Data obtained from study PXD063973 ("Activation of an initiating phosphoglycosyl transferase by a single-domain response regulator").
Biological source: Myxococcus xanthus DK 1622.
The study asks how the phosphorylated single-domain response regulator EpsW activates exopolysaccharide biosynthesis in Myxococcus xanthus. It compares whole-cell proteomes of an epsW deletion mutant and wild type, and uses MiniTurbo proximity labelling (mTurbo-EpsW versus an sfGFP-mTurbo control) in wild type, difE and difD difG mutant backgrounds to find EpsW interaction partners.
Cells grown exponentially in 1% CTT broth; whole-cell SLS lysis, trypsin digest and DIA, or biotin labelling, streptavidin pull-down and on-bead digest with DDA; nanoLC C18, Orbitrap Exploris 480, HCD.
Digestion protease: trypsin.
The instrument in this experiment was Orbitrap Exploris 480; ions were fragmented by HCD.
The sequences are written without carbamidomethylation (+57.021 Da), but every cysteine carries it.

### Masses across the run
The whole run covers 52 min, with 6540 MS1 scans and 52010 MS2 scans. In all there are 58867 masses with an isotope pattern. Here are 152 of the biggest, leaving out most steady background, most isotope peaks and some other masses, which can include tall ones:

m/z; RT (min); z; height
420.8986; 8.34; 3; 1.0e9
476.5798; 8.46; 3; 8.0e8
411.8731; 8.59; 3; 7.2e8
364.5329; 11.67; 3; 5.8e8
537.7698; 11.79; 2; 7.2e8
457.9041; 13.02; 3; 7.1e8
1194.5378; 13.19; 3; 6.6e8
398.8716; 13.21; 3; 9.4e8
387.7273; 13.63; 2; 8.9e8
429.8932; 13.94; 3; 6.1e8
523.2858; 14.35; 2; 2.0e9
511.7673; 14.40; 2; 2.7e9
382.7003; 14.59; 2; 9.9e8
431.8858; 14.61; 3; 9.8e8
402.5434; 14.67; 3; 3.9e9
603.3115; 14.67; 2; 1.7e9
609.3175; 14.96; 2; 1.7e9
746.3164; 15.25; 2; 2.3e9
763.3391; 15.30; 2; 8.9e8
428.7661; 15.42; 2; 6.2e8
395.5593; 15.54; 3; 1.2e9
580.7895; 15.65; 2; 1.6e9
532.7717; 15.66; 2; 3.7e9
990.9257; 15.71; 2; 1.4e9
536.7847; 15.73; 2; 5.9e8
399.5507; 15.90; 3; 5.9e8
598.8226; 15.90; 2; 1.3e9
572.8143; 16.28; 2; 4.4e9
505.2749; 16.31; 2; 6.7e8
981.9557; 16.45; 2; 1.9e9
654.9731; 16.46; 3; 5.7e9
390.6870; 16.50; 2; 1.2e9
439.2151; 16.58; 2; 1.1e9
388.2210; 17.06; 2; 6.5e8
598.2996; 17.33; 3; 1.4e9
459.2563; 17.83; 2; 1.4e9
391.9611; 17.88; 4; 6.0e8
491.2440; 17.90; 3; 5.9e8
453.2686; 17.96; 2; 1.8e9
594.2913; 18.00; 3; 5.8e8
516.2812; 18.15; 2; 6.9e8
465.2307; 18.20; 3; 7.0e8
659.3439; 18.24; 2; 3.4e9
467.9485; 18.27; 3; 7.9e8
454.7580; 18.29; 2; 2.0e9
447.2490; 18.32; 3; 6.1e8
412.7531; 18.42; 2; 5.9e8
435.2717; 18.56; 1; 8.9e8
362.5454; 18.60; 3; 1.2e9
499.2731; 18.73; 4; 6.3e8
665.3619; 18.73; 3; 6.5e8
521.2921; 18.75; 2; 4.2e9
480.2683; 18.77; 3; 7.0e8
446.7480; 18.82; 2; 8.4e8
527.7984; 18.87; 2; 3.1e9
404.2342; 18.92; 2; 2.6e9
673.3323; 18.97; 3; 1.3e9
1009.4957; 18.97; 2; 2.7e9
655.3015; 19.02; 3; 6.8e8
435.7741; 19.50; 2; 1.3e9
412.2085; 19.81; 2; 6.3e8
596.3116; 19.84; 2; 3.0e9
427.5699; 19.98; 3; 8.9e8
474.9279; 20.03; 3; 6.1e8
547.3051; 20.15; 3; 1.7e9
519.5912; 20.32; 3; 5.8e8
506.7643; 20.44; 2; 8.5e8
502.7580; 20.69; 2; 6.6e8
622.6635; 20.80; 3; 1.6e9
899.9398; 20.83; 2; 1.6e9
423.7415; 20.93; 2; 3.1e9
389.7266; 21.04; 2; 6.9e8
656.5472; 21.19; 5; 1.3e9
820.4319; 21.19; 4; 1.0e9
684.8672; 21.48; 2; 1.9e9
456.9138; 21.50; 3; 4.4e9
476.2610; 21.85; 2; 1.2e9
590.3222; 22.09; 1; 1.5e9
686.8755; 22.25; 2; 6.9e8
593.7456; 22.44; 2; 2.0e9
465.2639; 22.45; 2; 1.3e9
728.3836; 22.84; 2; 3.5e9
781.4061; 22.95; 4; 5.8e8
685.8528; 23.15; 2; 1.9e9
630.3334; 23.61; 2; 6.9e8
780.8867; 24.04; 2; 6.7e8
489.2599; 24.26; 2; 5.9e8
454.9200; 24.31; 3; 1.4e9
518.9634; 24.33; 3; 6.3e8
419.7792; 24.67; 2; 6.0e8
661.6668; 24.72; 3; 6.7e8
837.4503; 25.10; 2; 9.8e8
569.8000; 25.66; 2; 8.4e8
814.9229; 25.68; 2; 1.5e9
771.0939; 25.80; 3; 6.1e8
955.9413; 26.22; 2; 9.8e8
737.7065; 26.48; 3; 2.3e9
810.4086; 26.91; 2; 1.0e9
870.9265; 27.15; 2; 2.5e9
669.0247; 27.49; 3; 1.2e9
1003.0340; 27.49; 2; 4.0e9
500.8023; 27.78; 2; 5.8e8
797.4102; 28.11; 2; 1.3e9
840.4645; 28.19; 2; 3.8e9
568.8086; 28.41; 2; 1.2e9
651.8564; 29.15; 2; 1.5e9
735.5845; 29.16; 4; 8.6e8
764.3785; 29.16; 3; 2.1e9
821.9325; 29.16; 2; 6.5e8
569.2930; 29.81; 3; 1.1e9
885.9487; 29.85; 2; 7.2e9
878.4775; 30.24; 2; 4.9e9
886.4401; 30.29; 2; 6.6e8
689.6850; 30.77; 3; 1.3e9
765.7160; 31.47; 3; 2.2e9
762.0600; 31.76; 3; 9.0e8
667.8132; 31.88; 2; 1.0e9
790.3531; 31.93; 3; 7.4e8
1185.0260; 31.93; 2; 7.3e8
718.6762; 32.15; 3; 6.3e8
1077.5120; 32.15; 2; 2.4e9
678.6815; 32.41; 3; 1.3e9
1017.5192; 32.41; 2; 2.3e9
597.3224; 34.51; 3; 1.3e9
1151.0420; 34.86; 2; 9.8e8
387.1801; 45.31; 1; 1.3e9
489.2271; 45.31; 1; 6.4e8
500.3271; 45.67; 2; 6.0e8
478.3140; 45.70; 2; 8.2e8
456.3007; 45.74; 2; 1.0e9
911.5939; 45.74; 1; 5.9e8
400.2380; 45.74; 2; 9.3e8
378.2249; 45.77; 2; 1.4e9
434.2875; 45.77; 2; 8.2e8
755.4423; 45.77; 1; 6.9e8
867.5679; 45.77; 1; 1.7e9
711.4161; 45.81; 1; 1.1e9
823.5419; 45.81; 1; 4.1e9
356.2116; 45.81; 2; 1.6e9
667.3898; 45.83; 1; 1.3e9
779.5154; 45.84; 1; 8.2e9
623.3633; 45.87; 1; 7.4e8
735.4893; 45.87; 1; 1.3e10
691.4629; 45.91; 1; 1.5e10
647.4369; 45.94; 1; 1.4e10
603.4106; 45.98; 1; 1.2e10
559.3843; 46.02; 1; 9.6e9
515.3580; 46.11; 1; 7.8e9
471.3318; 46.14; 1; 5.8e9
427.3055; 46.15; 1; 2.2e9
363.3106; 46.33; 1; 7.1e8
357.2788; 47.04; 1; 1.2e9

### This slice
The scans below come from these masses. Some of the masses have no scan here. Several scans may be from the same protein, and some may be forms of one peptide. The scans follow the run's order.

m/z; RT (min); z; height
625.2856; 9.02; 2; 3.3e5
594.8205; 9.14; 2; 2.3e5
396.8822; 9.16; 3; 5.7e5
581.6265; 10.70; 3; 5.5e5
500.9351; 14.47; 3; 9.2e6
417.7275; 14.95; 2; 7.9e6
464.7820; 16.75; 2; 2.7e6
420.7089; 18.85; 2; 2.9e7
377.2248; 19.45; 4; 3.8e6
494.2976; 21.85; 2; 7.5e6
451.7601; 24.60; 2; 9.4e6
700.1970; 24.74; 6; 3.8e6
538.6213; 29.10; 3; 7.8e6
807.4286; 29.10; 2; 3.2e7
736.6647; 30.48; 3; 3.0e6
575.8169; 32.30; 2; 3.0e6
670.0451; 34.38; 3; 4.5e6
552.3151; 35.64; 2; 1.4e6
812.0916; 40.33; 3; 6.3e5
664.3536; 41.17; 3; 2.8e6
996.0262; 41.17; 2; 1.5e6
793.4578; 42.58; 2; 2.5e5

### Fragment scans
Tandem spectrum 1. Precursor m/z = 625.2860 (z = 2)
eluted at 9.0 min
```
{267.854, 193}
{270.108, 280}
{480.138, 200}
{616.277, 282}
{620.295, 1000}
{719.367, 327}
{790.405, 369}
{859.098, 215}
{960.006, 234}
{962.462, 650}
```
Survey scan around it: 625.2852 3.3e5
Possible peptides:
1. ASEGDAVEATSGR - very likely, 90%
Source protein: Lipoprotein (MXAN_1928, Q1DB01)
Fragment matches: y6 620.295 | y10 962.462 | y8 790.405 | y7 719.367 | precursor-H2O++ 616.277 | b3-H2O 270.108

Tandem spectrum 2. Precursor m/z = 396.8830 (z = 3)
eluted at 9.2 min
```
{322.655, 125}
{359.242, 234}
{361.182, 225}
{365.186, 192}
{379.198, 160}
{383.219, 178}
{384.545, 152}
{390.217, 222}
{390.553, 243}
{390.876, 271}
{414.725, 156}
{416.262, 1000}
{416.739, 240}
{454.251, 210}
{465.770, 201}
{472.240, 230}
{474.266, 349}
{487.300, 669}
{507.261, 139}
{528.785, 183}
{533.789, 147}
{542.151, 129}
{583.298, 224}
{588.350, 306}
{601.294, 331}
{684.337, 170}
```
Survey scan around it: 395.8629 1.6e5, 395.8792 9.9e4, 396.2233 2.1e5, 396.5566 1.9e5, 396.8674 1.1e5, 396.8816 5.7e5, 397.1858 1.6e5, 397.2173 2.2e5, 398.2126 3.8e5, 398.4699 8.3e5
Possible peptides:
1. NKAESATAGLAR - very likely, 90%
Source protein: ThiFdomain/MoeZ/MoeB domain protein (MXAN_4069, Q1D526)
Fragment matches: y4 416.262 | y5 487.300 | b6 601.294 | y6 588.350 | precursor-H2O+++ 390.876 | y3 359.242 | b10++ 472.240 | b7-H2O 684.337

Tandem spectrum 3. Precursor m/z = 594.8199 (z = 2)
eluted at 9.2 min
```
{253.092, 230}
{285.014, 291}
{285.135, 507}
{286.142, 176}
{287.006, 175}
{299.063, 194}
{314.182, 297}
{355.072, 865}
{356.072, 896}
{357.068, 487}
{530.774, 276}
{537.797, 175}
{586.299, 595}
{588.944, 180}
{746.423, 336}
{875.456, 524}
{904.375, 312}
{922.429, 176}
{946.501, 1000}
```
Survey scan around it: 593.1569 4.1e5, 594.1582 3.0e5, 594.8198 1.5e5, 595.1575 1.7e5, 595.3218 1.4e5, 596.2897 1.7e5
Possible peptides:
1. NKAESATAGLAR - very likely, 90%
Source protein: ThiFdomain/MoeZ/MoeB domain protein (MXAN_4069, Q1D526)
Fragment matches: y10 946.501 | precursor-NH3++ 586.299 | y9 875.456 | y8 746.423 | b3 314.182 | y11++ 537.797

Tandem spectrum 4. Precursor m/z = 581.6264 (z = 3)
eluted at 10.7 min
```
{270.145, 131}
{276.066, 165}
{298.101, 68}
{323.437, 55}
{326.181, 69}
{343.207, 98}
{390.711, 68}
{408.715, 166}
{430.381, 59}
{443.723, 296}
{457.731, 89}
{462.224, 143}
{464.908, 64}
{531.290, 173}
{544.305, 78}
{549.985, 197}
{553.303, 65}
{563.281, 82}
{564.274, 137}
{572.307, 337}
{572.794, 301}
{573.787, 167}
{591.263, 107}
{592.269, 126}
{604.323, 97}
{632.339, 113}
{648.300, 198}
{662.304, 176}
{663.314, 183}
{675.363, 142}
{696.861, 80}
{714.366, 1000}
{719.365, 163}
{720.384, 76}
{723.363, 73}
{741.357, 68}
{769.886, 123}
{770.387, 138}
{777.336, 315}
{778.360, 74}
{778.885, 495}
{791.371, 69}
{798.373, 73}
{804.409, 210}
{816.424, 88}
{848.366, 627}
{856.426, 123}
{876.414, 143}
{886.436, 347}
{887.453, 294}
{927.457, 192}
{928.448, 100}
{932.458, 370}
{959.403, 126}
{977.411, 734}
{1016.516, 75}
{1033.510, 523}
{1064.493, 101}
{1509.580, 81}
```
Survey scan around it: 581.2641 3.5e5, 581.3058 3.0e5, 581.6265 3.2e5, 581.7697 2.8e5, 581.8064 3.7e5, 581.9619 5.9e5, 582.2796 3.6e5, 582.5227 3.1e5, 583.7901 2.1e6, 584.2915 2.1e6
Possible peptides:
1. SVEPARTDAPSTSTPAR - near certain, 99%
Source protein: Mixed type I polyketide synthase-peptide synthetase (MXAN_3933, Q1D5G0)
Fragment matches: y14++ 714.366 | y15++ 778.885 | y9 887.453 | b9 927.457 | y5 531.290 | y8++ 408.715 | y7 719.365 | y15-NH3++ 770.387 | int. TPA 270.145 | b8 856.426 | y15-H2O++ 769.886 | y6 632.339 | y3 343.207 | y8 816.424 | y3-NH3 326.181
Probably mixed in: KTQEAMNAIR, charge 2, m/z 581.31; its peaks: y5 604.323 | y6 675.363 | y7 804.409 | y8 932.458 | y9 1033.510

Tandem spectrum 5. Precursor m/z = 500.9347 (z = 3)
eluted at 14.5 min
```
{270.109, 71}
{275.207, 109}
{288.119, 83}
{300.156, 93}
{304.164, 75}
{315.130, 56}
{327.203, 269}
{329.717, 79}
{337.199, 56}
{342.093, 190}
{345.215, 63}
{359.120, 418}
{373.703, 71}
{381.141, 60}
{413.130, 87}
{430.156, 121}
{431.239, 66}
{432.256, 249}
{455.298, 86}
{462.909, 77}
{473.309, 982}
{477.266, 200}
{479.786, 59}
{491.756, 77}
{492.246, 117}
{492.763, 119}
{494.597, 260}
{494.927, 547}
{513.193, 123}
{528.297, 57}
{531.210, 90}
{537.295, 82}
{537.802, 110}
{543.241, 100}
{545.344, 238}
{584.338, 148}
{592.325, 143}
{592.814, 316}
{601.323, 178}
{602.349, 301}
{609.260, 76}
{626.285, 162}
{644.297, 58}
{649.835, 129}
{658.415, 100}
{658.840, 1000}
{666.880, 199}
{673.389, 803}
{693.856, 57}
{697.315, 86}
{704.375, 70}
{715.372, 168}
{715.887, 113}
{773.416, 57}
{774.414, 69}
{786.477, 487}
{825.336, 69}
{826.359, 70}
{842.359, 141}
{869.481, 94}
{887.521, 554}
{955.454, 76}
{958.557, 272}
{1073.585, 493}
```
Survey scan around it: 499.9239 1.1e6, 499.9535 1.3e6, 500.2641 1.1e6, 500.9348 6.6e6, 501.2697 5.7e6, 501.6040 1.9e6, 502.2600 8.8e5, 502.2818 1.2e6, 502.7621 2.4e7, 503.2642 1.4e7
Possible peptides:
1. ALDQDATLAEPTKK - near certain, 99%
Source protein: Uncharacterized protein (MXAN_1996, Q1DAU2)
Fragment matches: y12++ 658.840 | y4 473.309 | y6 673.389 | y8 887.521 | precursor-H2O+++ 494.927 | y10 1073.585 | y7 786.477 | int. DQD 359.120 | y11-NH3++ 592.814 | y5 602.349 | y9 958.557 | int. PTK 327.203 | y11++ 601.323 | y13++ 715.372 | y5-H2O 584.338 | y11-H2O++ 592.325 | y12-H2O++ 649.835 | int. DQDA 430.156 | y2 275.207 | b5 543.241 | b3 300.156 | b7-H2O 697.315 | y4-H2O 455.298 | int. DAT 288.119 | y10++ 537.295 | int. DAT-H2O 270.109 | y9++ 479.786 | y10-H2O++ 528.297 | int. QDA 315.130 | y6++ 337.199

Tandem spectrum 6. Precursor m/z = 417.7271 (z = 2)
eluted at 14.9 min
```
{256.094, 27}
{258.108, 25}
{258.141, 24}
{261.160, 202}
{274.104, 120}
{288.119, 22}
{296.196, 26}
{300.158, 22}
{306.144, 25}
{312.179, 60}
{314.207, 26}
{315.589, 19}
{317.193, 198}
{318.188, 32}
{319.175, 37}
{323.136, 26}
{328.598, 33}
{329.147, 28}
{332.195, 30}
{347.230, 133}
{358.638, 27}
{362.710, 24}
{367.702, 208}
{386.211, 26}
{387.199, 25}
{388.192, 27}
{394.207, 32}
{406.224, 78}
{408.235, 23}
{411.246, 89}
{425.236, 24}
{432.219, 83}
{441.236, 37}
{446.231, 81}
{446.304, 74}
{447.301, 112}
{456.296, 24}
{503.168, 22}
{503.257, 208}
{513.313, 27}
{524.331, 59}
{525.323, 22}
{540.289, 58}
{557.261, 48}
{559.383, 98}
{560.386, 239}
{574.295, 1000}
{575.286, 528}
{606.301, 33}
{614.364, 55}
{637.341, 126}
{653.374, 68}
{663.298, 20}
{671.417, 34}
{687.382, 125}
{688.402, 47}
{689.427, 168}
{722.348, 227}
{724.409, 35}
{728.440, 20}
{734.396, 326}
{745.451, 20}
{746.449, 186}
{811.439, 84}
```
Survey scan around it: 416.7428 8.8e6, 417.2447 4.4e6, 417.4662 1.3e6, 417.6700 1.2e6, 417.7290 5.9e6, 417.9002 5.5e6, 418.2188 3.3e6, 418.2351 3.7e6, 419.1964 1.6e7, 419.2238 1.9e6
Possible peptides:
1. FLAADAAR - near certain, 99%
Source protein: Uncharacterized protein (MXAN_1996, Q1DAU2)
Fragment matches: y6 574.295 | y5 503.257 | b2 261.160 | y3 317.193 | y7 687.382 | y4 432.219 | b3 332.195 | int. AADA 329.147 | int. AAD 258.108

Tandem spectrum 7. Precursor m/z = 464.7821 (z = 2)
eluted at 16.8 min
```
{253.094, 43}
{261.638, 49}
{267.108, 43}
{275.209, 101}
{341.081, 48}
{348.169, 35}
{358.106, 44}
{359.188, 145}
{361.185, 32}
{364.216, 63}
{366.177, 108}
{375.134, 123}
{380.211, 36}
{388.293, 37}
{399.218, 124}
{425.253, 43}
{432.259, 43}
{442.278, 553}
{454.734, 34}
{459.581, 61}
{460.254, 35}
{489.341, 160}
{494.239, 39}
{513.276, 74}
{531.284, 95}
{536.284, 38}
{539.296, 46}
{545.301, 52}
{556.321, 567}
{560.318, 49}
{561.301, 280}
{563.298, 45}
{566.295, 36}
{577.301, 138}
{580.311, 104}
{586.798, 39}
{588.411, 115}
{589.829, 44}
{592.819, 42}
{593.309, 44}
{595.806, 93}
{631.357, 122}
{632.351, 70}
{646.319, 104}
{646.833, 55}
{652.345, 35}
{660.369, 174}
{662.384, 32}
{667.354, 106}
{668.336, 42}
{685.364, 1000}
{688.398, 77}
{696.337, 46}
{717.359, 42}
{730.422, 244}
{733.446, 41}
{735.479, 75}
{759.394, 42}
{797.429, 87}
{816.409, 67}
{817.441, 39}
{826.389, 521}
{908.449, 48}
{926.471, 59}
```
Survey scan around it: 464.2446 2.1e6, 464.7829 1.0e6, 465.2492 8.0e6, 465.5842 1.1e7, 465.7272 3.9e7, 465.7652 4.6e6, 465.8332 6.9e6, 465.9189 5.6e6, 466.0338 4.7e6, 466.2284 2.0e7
Possible peptides:
1. VVVAQLGSR - very likely, 90%
Source protein: Chemotaxis protein CheW (MXAN_6963, Q1CWZ5)
Fragment matches: y7 730.422 | y6 631.357 | y5 560.318 | y4 432.259
Probably mixed in: TNAENEFVTIKK, charge 3, m/z 465.25; its peaks: y2 275.209 | y3 388.293 | y4 489.341 | y5 588.411 | y6 735.479

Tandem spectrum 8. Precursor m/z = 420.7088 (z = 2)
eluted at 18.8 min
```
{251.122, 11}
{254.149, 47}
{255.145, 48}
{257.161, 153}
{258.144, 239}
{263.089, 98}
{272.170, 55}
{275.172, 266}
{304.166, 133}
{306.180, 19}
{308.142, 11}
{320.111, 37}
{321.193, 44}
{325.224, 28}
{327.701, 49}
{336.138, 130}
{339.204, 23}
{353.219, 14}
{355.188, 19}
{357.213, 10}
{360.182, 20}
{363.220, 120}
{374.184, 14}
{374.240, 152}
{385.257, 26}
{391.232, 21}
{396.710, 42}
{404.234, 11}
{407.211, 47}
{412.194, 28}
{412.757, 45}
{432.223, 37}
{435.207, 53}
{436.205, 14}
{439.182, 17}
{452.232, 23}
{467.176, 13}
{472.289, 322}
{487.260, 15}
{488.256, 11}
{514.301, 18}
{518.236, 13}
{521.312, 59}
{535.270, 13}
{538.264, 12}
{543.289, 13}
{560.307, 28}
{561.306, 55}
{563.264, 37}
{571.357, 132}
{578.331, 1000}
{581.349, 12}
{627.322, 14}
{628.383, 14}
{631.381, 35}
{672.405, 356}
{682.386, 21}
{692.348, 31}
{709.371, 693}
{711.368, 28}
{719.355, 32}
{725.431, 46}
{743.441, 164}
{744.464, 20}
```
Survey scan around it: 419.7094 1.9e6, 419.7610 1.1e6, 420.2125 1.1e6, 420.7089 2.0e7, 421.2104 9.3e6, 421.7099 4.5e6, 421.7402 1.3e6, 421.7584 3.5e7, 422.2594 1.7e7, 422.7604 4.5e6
Possible peptides:
1. MMGFVQK - near certain, 99%
Source protein: Carrier domain-containing protein (MXAN_4291, Q1D4F7)
Fragment matches: y5 578.331 | y6 709.371 | y2 275.172 | y2-NH3 258.144 | y2-H2O 257.161 | y3 374.240 | int. GFV 304.166 | int. MGF 336.138 | b2 263.089 | y4 521.312 | y5-NH3 561.306 | int. MGFV 435.207 | b3 320.111 | int. GFVQ 432.223 | y6-NH3 692.348 | precursor-NH3++ 412.194 | y6++ 355.188 | a4 439.182 | b4 467.176 | y3-NH3 357.213

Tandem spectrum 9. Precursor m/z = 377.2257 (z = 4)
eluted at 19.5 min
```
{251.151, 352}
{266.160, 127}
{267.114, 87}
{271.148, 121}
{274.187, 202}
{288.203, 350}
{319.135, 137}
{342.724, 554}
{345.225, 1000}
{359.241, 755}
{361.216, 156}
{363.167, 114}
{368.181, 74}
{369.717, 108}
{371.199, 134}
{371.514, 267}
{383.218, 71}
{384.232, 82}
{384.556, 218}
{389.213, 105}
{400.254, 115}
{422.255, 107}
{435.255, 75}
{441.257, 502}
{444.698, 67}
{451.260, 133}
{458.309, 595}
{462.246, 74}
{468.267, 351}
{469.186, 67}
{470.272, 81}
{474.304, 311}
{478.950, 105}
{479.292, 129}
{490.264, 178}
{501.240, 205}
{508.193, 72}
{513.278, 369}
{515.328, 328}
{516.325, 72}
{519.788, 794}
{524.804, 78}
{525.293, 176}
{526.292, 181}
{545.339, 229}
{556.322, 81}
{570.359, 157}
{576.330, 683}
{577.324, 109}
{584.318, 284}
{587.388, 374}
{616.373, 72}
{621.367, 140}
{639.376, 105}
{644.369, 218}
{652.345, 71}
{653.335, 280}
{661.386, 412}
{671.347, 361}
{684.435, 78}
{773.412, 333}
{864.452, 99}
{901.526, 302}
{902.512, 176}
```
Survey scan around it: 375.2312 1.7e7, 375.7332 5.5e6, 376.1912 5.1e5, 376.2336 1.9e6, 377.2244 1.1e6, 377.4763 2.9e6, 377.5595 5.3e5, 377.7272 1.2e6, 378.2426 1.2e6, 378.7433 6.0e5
Possible peptides: no peptide assigned

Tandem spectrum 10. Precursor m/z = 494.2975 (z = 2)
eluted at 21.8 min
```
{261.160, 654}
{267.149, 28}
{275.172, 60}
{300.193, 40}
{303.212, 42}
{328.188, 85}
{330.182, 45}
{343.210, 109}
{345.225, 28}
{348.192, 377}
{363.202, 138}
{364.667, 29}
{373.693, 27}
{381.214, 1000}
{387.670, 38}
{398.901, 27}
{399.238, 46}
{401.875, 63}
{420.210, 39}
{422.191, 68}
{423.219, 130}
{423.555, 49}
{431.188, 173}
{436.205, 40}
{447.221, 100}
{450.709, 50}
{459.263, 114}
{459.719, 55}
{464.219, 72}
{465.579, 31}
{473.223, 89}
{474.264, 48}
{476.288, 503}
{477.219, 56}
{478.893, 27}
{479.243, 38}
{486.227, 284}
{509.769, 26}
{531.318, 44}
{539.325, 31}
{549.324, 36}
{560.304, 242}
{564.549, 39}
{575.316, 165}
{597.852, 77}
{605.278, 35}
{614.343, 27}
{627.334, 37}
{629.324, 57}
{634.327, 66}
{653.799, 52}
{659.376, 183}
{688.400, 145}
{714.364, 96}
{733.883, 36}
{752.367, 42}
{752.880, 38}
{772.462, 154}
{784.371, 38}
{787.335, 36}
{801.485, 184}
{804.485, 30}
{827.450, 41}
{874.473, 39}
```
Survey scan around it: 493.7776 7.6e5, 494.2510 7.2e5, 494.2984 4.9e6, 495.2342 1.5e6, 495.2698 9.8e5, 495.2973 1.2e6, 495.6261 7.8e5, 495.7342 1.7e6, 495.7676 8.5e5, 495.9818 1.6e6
Possible peptides:
1. SVLITEVAR - very likely, 90%
Source protein: Mixed type I polyketide synthase-peptide synthetase (MXAN_3933, Q1D5G0)
Fragment matches: y7 801.485 | y5 575.316 | y6 688.400 | y4 474.264 | b3 300.193 | y3 345.225
Probably mixed in: DVLVIGDGAK, charge 2, m/z 493.78; its peaks: y3 275.172 | b3 328.188 | y5 447.221 | y6 560.304 | y7 659.376 | y8 772.462

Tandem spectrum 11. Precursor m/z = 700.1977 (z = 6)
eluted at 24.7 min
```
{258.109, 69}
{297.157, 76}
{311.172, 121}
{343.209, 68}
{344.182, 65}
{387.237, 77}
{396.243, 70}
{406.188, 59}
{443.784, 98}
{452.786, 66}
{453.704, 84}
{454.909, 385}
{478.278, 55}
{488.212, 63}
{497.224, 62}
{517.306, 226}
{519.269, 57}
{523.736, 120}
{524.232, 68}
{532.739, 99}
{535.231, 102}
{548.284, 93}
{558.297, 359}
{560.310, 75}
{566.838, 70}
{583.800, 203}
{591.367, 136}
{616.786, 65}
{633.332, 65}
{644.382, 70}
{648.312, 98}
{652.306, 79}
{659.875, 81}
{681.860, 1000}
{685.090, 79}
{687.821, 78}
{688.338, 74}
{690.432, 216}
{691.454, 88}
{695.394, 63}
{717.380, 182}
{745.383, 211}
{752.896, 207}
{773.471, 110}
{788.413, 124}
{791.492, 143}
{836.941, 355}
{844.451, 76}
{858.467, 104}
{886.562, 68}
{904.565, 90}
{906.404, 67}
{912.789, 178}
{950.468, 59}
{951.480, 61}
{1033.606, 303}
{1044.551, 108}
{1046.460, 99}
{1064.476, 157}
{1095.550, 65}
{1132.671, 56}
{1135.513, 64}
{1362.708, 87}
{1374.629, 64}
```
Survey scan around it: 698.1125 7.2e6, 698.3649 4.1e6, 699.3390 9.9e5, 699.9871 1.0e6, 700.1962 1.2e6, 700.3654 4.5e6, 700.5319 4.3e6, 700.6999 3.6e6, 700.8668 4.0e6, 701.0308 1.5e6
Possible peptides: no peptide assigned

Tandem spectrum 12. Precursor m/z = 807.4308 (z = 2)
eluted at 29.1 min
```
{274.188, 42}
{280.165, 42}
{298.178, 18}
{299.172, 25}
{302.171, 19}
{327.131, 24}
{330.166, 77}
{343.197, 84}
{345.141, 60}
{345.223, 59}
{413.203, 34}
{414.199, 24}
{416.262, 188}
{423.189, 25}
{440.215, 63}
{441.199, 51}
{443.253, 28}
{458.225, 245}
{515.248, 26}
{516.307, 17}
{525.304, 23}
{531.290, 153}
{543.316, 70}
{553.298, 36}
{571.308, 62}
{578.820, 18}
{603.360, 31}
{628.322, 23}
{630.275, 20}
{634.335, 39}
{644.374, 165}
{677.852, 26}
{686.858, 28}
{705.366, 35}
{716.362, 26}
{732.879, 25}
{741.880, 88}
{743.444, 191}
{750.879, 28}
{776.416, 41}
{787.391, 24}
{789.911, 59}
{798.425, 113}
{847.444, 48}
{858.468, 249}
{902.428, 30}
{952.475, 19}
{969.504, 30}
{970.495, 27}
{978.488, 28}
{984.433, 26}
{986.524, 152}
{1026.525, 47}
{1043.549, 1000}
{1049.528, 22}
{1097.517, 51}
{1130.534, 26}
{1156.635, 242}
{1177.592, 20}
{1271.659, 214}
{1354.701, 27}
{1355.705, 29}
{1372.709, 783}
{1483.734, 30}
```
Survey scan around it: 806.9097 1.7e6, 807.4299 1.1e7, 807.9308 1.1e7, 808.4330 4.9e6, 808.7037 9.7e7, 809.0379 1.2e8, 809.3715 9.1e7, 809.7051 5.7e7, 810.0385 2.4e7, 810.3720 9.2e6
Possible peptides:
1. IQTDIGQDVIDAAVR - near certain, 99%
Source protein: Protein GrpE (grpE, A0A7Y4IFI6)
Fragment matches: y10 1043.549 | y13 1372.709 | y8 858.468 | b4 458.225 | y11 1156.635 | y12 1271.659 | y7 743.444 | y4 416.262 | y6 644.374 | y5 531.290 | y9 986.524 | precursor-H2O++ 798.425 | y14-H2O++ 741.880 | b3 343.197 | int. TDI 330.166 | a5 543.316 | b4-H2O 440.215 | b5 571.308 | int. QTD 345.141 | y3 345.223 | b4-NH3 441.199 | y10-NH3 1026.525 | y2 274.188 | b5-H2O 553.298 | y9-NH3 969.504 | y14-NH3 1483.734 | y13-H2O 13C 1355.705 | y14++ 750.879 | y13++ 686.858 | y13-H2O 1354.701 | y13-H2O++ 677.852 | int. IGQ 299.172 | int. QTD-H2O 327.131 | int. DIGQ 414.199 | b9-H2O 952.475 | y11++ 578.820

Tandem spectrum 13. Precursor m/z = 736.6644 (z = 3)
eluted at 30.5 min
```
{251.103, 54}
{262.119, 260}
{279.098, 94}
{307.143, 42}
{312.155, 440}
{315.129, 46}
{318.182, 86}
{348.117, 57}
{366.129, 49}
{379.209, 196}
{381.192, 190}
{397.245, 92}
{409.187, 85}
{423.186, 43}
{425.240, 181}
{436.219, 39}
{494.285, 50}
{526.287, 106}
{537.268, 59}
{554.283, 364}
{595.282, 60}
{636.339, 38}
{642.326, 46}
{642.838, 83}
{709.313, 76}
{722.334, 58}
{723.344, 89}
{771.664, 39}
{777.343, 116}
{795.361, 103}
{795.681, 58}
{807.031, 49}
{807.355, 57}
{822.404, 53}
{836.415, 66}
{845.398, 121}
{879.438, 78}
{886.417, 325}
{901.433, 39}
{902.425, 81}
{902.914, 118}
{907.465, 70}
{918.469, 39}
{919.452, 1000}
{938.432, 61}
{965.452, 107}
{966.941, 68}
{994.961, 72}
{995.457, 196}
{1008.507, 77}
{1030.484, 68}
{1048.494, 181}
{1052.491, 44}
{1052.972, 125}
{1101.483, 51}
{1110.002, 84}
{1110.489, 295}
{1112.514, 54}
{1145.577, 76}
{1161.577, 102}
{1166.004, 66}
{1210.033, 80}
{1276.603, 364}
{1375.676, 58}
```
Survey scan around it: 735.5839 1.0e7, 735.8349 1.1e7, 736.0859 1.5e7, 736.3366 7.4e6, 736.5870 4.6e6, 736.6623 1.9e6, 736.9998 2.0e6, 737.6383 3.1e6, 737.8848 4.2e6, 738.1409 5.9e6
Possible peptides: unknown
Seems to contain ions of: GFGFIAQDDGGADVFCHHTAIQTDGFR, charge 4, m/z 735.58; its peaks: b3 262.119 | y3 379.209 | b4 409.187 | y5 595.282 | y6 723.344 | y8 907.465 | y9 1008.507 | y10 1145.577

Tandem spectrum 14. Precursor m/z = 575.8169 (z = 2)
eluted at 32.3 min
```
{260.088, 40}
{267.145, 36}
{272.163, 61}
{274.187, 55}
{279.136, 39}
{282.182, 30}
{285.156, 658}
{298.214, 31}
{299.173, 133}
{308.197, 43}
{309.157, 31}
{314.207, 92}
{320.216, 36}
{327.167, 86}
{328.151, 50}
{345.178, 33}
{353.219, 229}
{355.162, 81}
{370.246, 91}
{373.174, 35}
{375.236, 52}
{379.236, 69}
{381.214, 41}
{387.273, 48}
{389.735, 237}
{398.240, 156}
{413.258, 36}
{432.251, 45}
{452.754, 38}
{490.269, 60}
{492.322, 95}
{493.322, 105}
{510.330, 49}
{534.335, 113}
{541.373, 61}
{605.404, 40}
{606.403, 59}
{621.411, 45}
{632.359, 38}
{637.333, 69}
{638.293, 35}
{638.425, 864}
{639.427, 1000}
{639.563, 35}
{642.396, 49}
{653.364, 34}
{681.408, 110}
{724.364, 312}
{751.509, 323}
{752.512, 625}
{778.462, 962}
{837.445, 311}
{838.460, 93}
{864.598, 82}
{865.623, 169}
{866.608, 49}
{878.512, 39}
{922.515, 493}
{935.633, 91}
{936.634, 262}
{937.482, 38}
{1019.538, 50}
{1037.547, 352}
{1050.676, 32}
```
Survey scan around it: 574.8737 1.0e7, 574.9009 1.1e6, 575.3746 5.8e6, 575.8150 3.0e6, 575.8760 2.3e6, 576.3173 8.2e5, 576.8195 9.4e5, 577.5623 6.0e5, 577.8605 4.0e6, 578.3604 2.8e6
Possible peptides:
1. LDGSPFFIVR - near certain, 99%
Source protein: Mixed type I polyketide synthase-peptide synthetase (MXAN_3933, Q1D5G0)
Fragment matches: y6 778.462 | y8 922.515 | y9 1037.547 | y6++ 389.735 | y4 534.335 | y5 681.408 | y3-NH3 370.246 | b4-H2O 355.162 | y2 274.187 | y9-H2O 1019.538 | y3 387.273 | y6-NH3++ 381.214 | int. DGS 260.088 | y8-H2O++ 452.754 | b4 373.174 | a4 345.178
Probably mixed in: VNAIIPPLALK, charge 2, m/z 574.87; its peaks: b3 285.156 | b4 398.240 | y5 541.373 | y6 638.425 | y7 751.509 | y8 864.598 | y9 935.633

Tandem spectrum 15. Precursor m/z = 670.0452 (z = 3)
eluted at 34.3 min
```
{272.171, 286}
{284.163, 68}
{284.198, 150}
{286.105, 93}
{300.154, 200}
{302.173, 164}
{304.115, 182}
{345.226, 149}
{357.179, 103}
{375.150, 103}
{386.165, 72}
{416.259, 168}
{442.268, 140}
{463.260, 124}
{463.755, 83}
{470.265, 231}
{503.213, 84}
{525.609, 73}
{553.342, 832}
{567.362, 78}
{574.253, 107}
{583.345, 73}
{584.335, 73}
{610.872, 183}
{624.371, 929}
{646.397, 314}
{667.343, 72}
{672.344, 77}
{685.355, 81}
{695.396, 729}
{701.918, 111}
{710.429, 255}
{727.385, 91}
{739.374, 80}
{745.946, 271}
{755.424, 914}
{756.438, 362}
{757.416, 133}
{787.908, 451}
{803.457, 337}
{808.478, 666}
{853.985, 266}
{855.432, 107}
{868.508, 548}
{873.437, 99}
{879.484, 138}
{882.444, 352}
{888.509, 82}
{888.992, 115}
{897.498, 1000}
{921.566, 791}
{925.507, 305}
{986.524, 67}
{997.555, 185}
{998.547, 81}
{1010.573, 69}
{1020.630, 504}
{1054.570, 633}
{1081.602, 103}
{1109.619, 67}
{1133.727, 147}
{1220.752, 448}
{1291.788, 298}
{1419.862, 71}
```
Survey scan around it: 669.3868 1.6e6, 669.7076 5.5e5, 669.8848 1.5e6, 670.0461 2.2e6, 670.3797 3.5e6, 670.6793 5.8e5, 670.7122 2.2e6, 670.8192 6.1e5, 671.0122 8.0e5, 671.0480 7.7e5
Possible peptides:
1. TLSTDAQASLVLLAAHAAVR - near certain, 99%
Source protein: Uncharacterized protein (MXAN_1996, Q1DAU2)
Fragment matches: y18++ 897.498 | y9 921.566 | y7 695.396 | y8 808.478 | y10 1020.630 | y12 1220.752 | y16++ 803.457 | y13++ 646.397 | y13 1291.788 | y15++ 745.946 | y17++ 853.985 | y14++ 710.429 | y12++ 610.872 | int. STD 304.115 | y4 416.259 | b3 302.173 | y3 345.226 | y11 1133.727 | y18-NH3++ 888.992 | y14-NH3++ 701.918 | int. STDA 375.150 | int. STD-H2O 286.105 | y11++ 567.362 | int. DAQA 386.165 | y14 1419.862 | b3-H2O 284.163
Probably mixed in: GLIGEIMAPAIPR, charge 2, m/z 669.39; its peaks: y2 272.171 | b3 284.198 | b5 470.265 | b6 583.345 | y7 755.424 | y8 868.508 | y9 997.555 | y10 1054.570

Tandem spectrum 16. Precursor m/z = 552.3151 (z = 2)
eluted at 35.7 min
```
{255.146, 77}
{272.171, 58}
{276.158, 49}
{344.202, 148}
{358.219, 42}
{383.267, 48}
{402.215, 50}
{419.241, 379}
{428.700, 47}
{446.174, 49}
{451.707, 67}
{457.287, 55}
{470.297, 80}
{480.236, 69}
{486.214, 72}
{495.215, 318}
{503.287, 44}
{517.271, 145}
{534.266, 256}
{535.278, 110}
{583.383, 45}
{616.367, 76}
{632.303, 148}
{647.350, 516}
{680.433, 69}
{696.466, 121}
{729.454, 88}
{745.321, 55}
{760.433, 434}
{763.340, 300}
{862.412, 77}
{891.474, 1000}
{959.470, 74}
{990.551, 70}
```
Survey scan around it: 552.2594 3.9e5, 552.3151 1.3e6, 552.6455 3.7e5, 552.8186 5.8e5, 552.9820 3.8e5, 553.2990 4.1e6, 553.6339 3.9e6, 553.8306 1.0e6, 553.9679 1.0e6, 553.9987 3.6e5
Possible peptides:
1. LVMLIDFPR - near certain, 99%
Source protein: Chemotaxis protein CheW (MXAN_6963, Q1CWZ5)
Fragment matches: y7 891.474 | y5 647.350 | y6 760.433 | y3 419.241 | y4 534.266 | b3 344.202 | y2-NH3 255.146 | y8 990.551 | y2 272.171 | b4 457.287 | y3-NH3 402.215
Probably mixed in: LLKDLLPVMDNLDR, charge 3, m/z 552.31; its peaks: b4 470.297 | y4 517.271 | b5 583.383 | y5 632.303 | b6 696.466 | y6 763.340 | y7 862.412

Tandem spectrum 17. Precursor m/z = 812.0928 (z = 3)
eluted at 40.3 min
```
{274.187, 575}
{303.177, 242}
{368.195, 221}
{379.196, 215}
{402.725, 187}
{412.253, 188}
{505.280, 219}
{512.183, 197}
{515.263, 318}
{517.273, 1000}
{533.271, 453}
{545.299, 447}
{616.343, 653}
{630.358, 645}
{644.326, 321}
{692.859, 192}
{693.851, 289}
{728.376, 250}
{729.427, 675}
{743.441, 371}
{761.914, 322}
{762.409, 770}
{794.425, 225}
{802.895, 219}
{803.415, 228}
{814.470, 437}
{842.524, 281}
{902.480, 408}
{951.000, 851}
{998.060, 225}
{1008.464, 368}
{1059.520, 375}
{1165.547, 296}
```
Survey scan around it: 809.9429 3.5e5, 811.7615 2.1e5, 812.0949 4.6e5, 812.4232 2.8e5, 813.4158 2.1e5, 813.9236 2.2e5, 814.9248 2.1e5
Possible peptides:
1. FSAGGLPPPSPPDEELLLALEGAR via the M+1 peak - very likely, 90%
Source protein: Tetratricopeptide repeat protein (MXAN_6419, Q1CYI0)
Fragment matches: y18++ 951.000 | y14++ 13C 762.409 | y7 729.427 | y6 616.343 | b6 533.271 | y5 545.299 | y17++ 902.480 | y14++ 761.914 | b6-H2O 515.263 | y8 842.524 | y3 303.177 | a6 505.280 | int. PPPS 379.196

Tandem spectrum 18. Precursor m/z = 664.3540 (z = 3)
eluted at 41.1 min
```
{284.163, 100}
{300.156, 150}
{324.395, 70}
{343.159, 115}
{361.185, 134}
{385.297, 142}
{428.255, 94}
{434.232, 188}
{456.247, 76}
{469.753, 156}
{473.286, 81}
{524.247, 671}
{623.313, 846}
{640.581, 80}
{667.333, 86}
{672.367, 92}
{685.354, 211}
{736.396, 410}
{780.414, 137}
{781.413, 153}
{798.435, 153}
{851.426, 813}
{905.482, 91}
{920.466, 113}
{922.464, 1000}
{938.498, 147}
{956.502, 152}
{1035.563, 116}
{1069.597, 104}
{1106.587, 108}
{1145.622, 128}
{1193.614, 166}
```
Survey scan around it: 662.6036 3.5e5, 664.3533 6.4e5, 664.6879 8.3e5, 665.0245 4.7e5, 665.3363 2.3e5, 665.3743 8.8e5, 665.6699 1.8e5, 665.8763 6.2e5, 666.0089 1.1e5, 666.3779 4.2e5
Possible peptides:
1. VENLQTISAIADLVYDAR - near certain, 99%
Source protein: Carrier domain-containing protein (MXAN_4291, Q1D4F7)
Fragment matches: y8 922.464 | y5 623.313 | y7 851.426 | y4 524.247 | y6 736.396 | b6 685.354 | y11 1193.614 | b7 798.435 | b7-NH3 781.413 | b9 956.502 | int. IAD 300.156 | b9-H2O 938.498 | b7-H2O 780.414 | y3 361.185 | y9 1035.563 | b3 343.159 | y10 1106.587 | b10 1069.597 | b6-H2O 667.333 | b4 456.247

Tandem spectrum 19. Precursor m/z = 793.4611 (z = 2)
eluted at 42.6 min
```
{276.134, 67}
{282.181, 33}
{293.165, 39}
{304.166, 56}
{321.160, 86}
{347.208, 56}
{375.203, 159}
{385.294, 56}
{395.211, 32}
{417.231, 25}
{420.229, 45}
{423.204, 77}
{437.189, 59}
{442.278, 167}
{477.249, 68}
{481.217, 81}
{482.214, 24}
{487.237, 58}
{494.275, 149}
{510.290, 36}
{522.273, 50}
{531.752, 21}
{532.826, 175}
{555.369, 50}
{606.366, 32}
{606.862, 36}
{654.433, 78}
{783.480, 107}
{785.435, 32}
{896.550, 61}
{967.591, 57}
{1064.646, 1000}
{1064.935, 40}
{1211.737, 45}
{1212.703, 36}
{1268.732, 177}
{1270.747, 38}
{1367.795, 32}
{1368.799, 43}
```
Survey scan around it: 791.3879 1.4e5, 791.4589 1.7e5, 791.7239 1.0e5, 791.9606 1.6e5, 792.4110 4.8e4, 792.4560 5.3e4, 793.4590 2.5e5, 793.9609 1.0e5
Possible peptides:
1. AFVGFPALEVLPGLR - near certain, 99%
Source protein: Tetratricopeptide repeat protein (MXAN_6419, Q1CYI0)
Fragment matches: y10 1064.646 | y12 1268.732 | y10++ 532.826 | y4 442.278 | b4 375.203 | a5 494.275 | y7 783.480 | y6 654.433 | y8 896.550 | y9 967.591 | a4 347.208 | int. FVG 304.166 | b5 522.273 | y5 555.369 | y11 1211.737 | y13 13C 1368.799 | int. PALEV 510.290 | int. PAL 282.181 | y11++ 606.366 | y13 1367.795 | b8-H2O 785.435

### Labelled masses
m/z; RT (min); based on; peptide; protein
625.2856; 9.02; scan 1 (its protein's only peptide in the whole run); ASEGDAVEATSGR; Lipoprotein (Q1DB01) (rests on one peptide)
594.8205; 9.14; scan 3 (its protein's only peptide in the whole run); NKAESATAGLAR; ThiFdomain/MoeZ/MoeB domain protein (Q1D526) (rests on one peptide)
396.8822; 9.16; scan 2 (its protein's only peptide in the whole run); NKAESATAGLAR; ThiFdomain/MoeZ/MoeB domain protein (Q1D526) (rests on one peptide)
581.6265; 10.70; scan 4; SVEPARTDAPSTSTPAR; Mixed type I polyketide synthase-peptide synthetase (Q1D5G0)
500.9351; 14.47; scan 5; ALDQDATLAEPTKK; Uncharacterized protein (Q1DAU2)
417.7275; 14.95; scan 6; FLAADAAR; Uncharacterized protein (Q1DAU2)
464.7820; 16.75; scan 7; VVVAQLGSR; Chemotaxis protein CheW (Q1CWZ5)
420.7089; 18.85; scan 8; MMGFVQK; Carrier domain-containing protein (Q1D4F7)
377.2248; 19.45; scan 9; unassigned; -
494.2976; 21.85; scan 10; SVLITEVAR; Mixed type I polyketide synthase-peptide synthetase (Q1D5G0)
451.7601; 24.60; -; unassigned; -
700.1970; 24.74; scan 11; unassigned; -
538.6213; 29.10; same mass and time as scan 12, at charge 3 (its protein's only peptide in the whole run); IQTDIGQDVIDAAVR; grpE (rests on one peptide)
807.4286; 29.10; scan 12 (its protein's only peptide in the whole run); IQTDIGQDVIDAAVR; grpE (rests on one peptide)
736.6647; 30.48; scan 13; unassigned; -
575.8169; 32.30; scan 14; LDGSPFFIVR; Mixed type I polyketide synthase-peptide synthetase (Q1D5G0)
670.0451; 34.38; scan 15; TLSTDAQASLVLLAAHAAVR; Uncharacterized protein (Q1DAU2)
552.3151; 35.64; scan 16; LVMLIDFPR; Chemotaxis protein CheW (Q1CWZ5)
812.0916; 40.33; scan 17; FSAGGLPPPSPPDEELLLALEGAR via the M+1 peak; Tetratricopeptide repeat protein (Q1CYI0)
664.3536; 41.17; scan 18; VENLQTISAIADLVYDAR; Carrier domain-containing protein (Q1D4F7)
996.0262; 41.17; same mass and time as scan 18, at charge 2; VENLQTISAIADLVYDAR; Carrier domain-containing protein (Q1D4F7)
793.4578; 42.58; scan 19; AFVGFPALEVLPGLR; Tetratricopeptide repeat protein (Q1CYI0)

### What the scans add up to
- Scans 4, 10 and 14: 3 peptides of Mixed type I polyketide synthase-peptide synthetase (MXAN_3933, Q1D5G0). These scans cover residues 2865-2873, 3379-3388 and 4482-4498 of its 5150 residues.
- Scans 5, 6 and 15: 3 peptides of Uncharacterized protein (MXAN_1996, Q1DAU2). These scans cover residues 14-21 and 61-94 of its 251 residues.
- Scans 7 and 16: 2 peptides of Chemotaxis protein CheW (MXAN_6963, Q1CWZ5). These scans cover residues 74-82 and 127-135 of its 148 residues.
- Scans 8 and 18: 2 peptides of Carrier domain-containing protein (MXAN_4291, Q1D4F7). These scans cover residues 46-52 and 65-82 of its 86 residues.
- Scans 17 and 19: 2 peptides of Tetratricopeptide repeat protein (MXAN_6419, Q1CYI0). These scans cover residues 30-44 and 227-250 of its 3182 residues.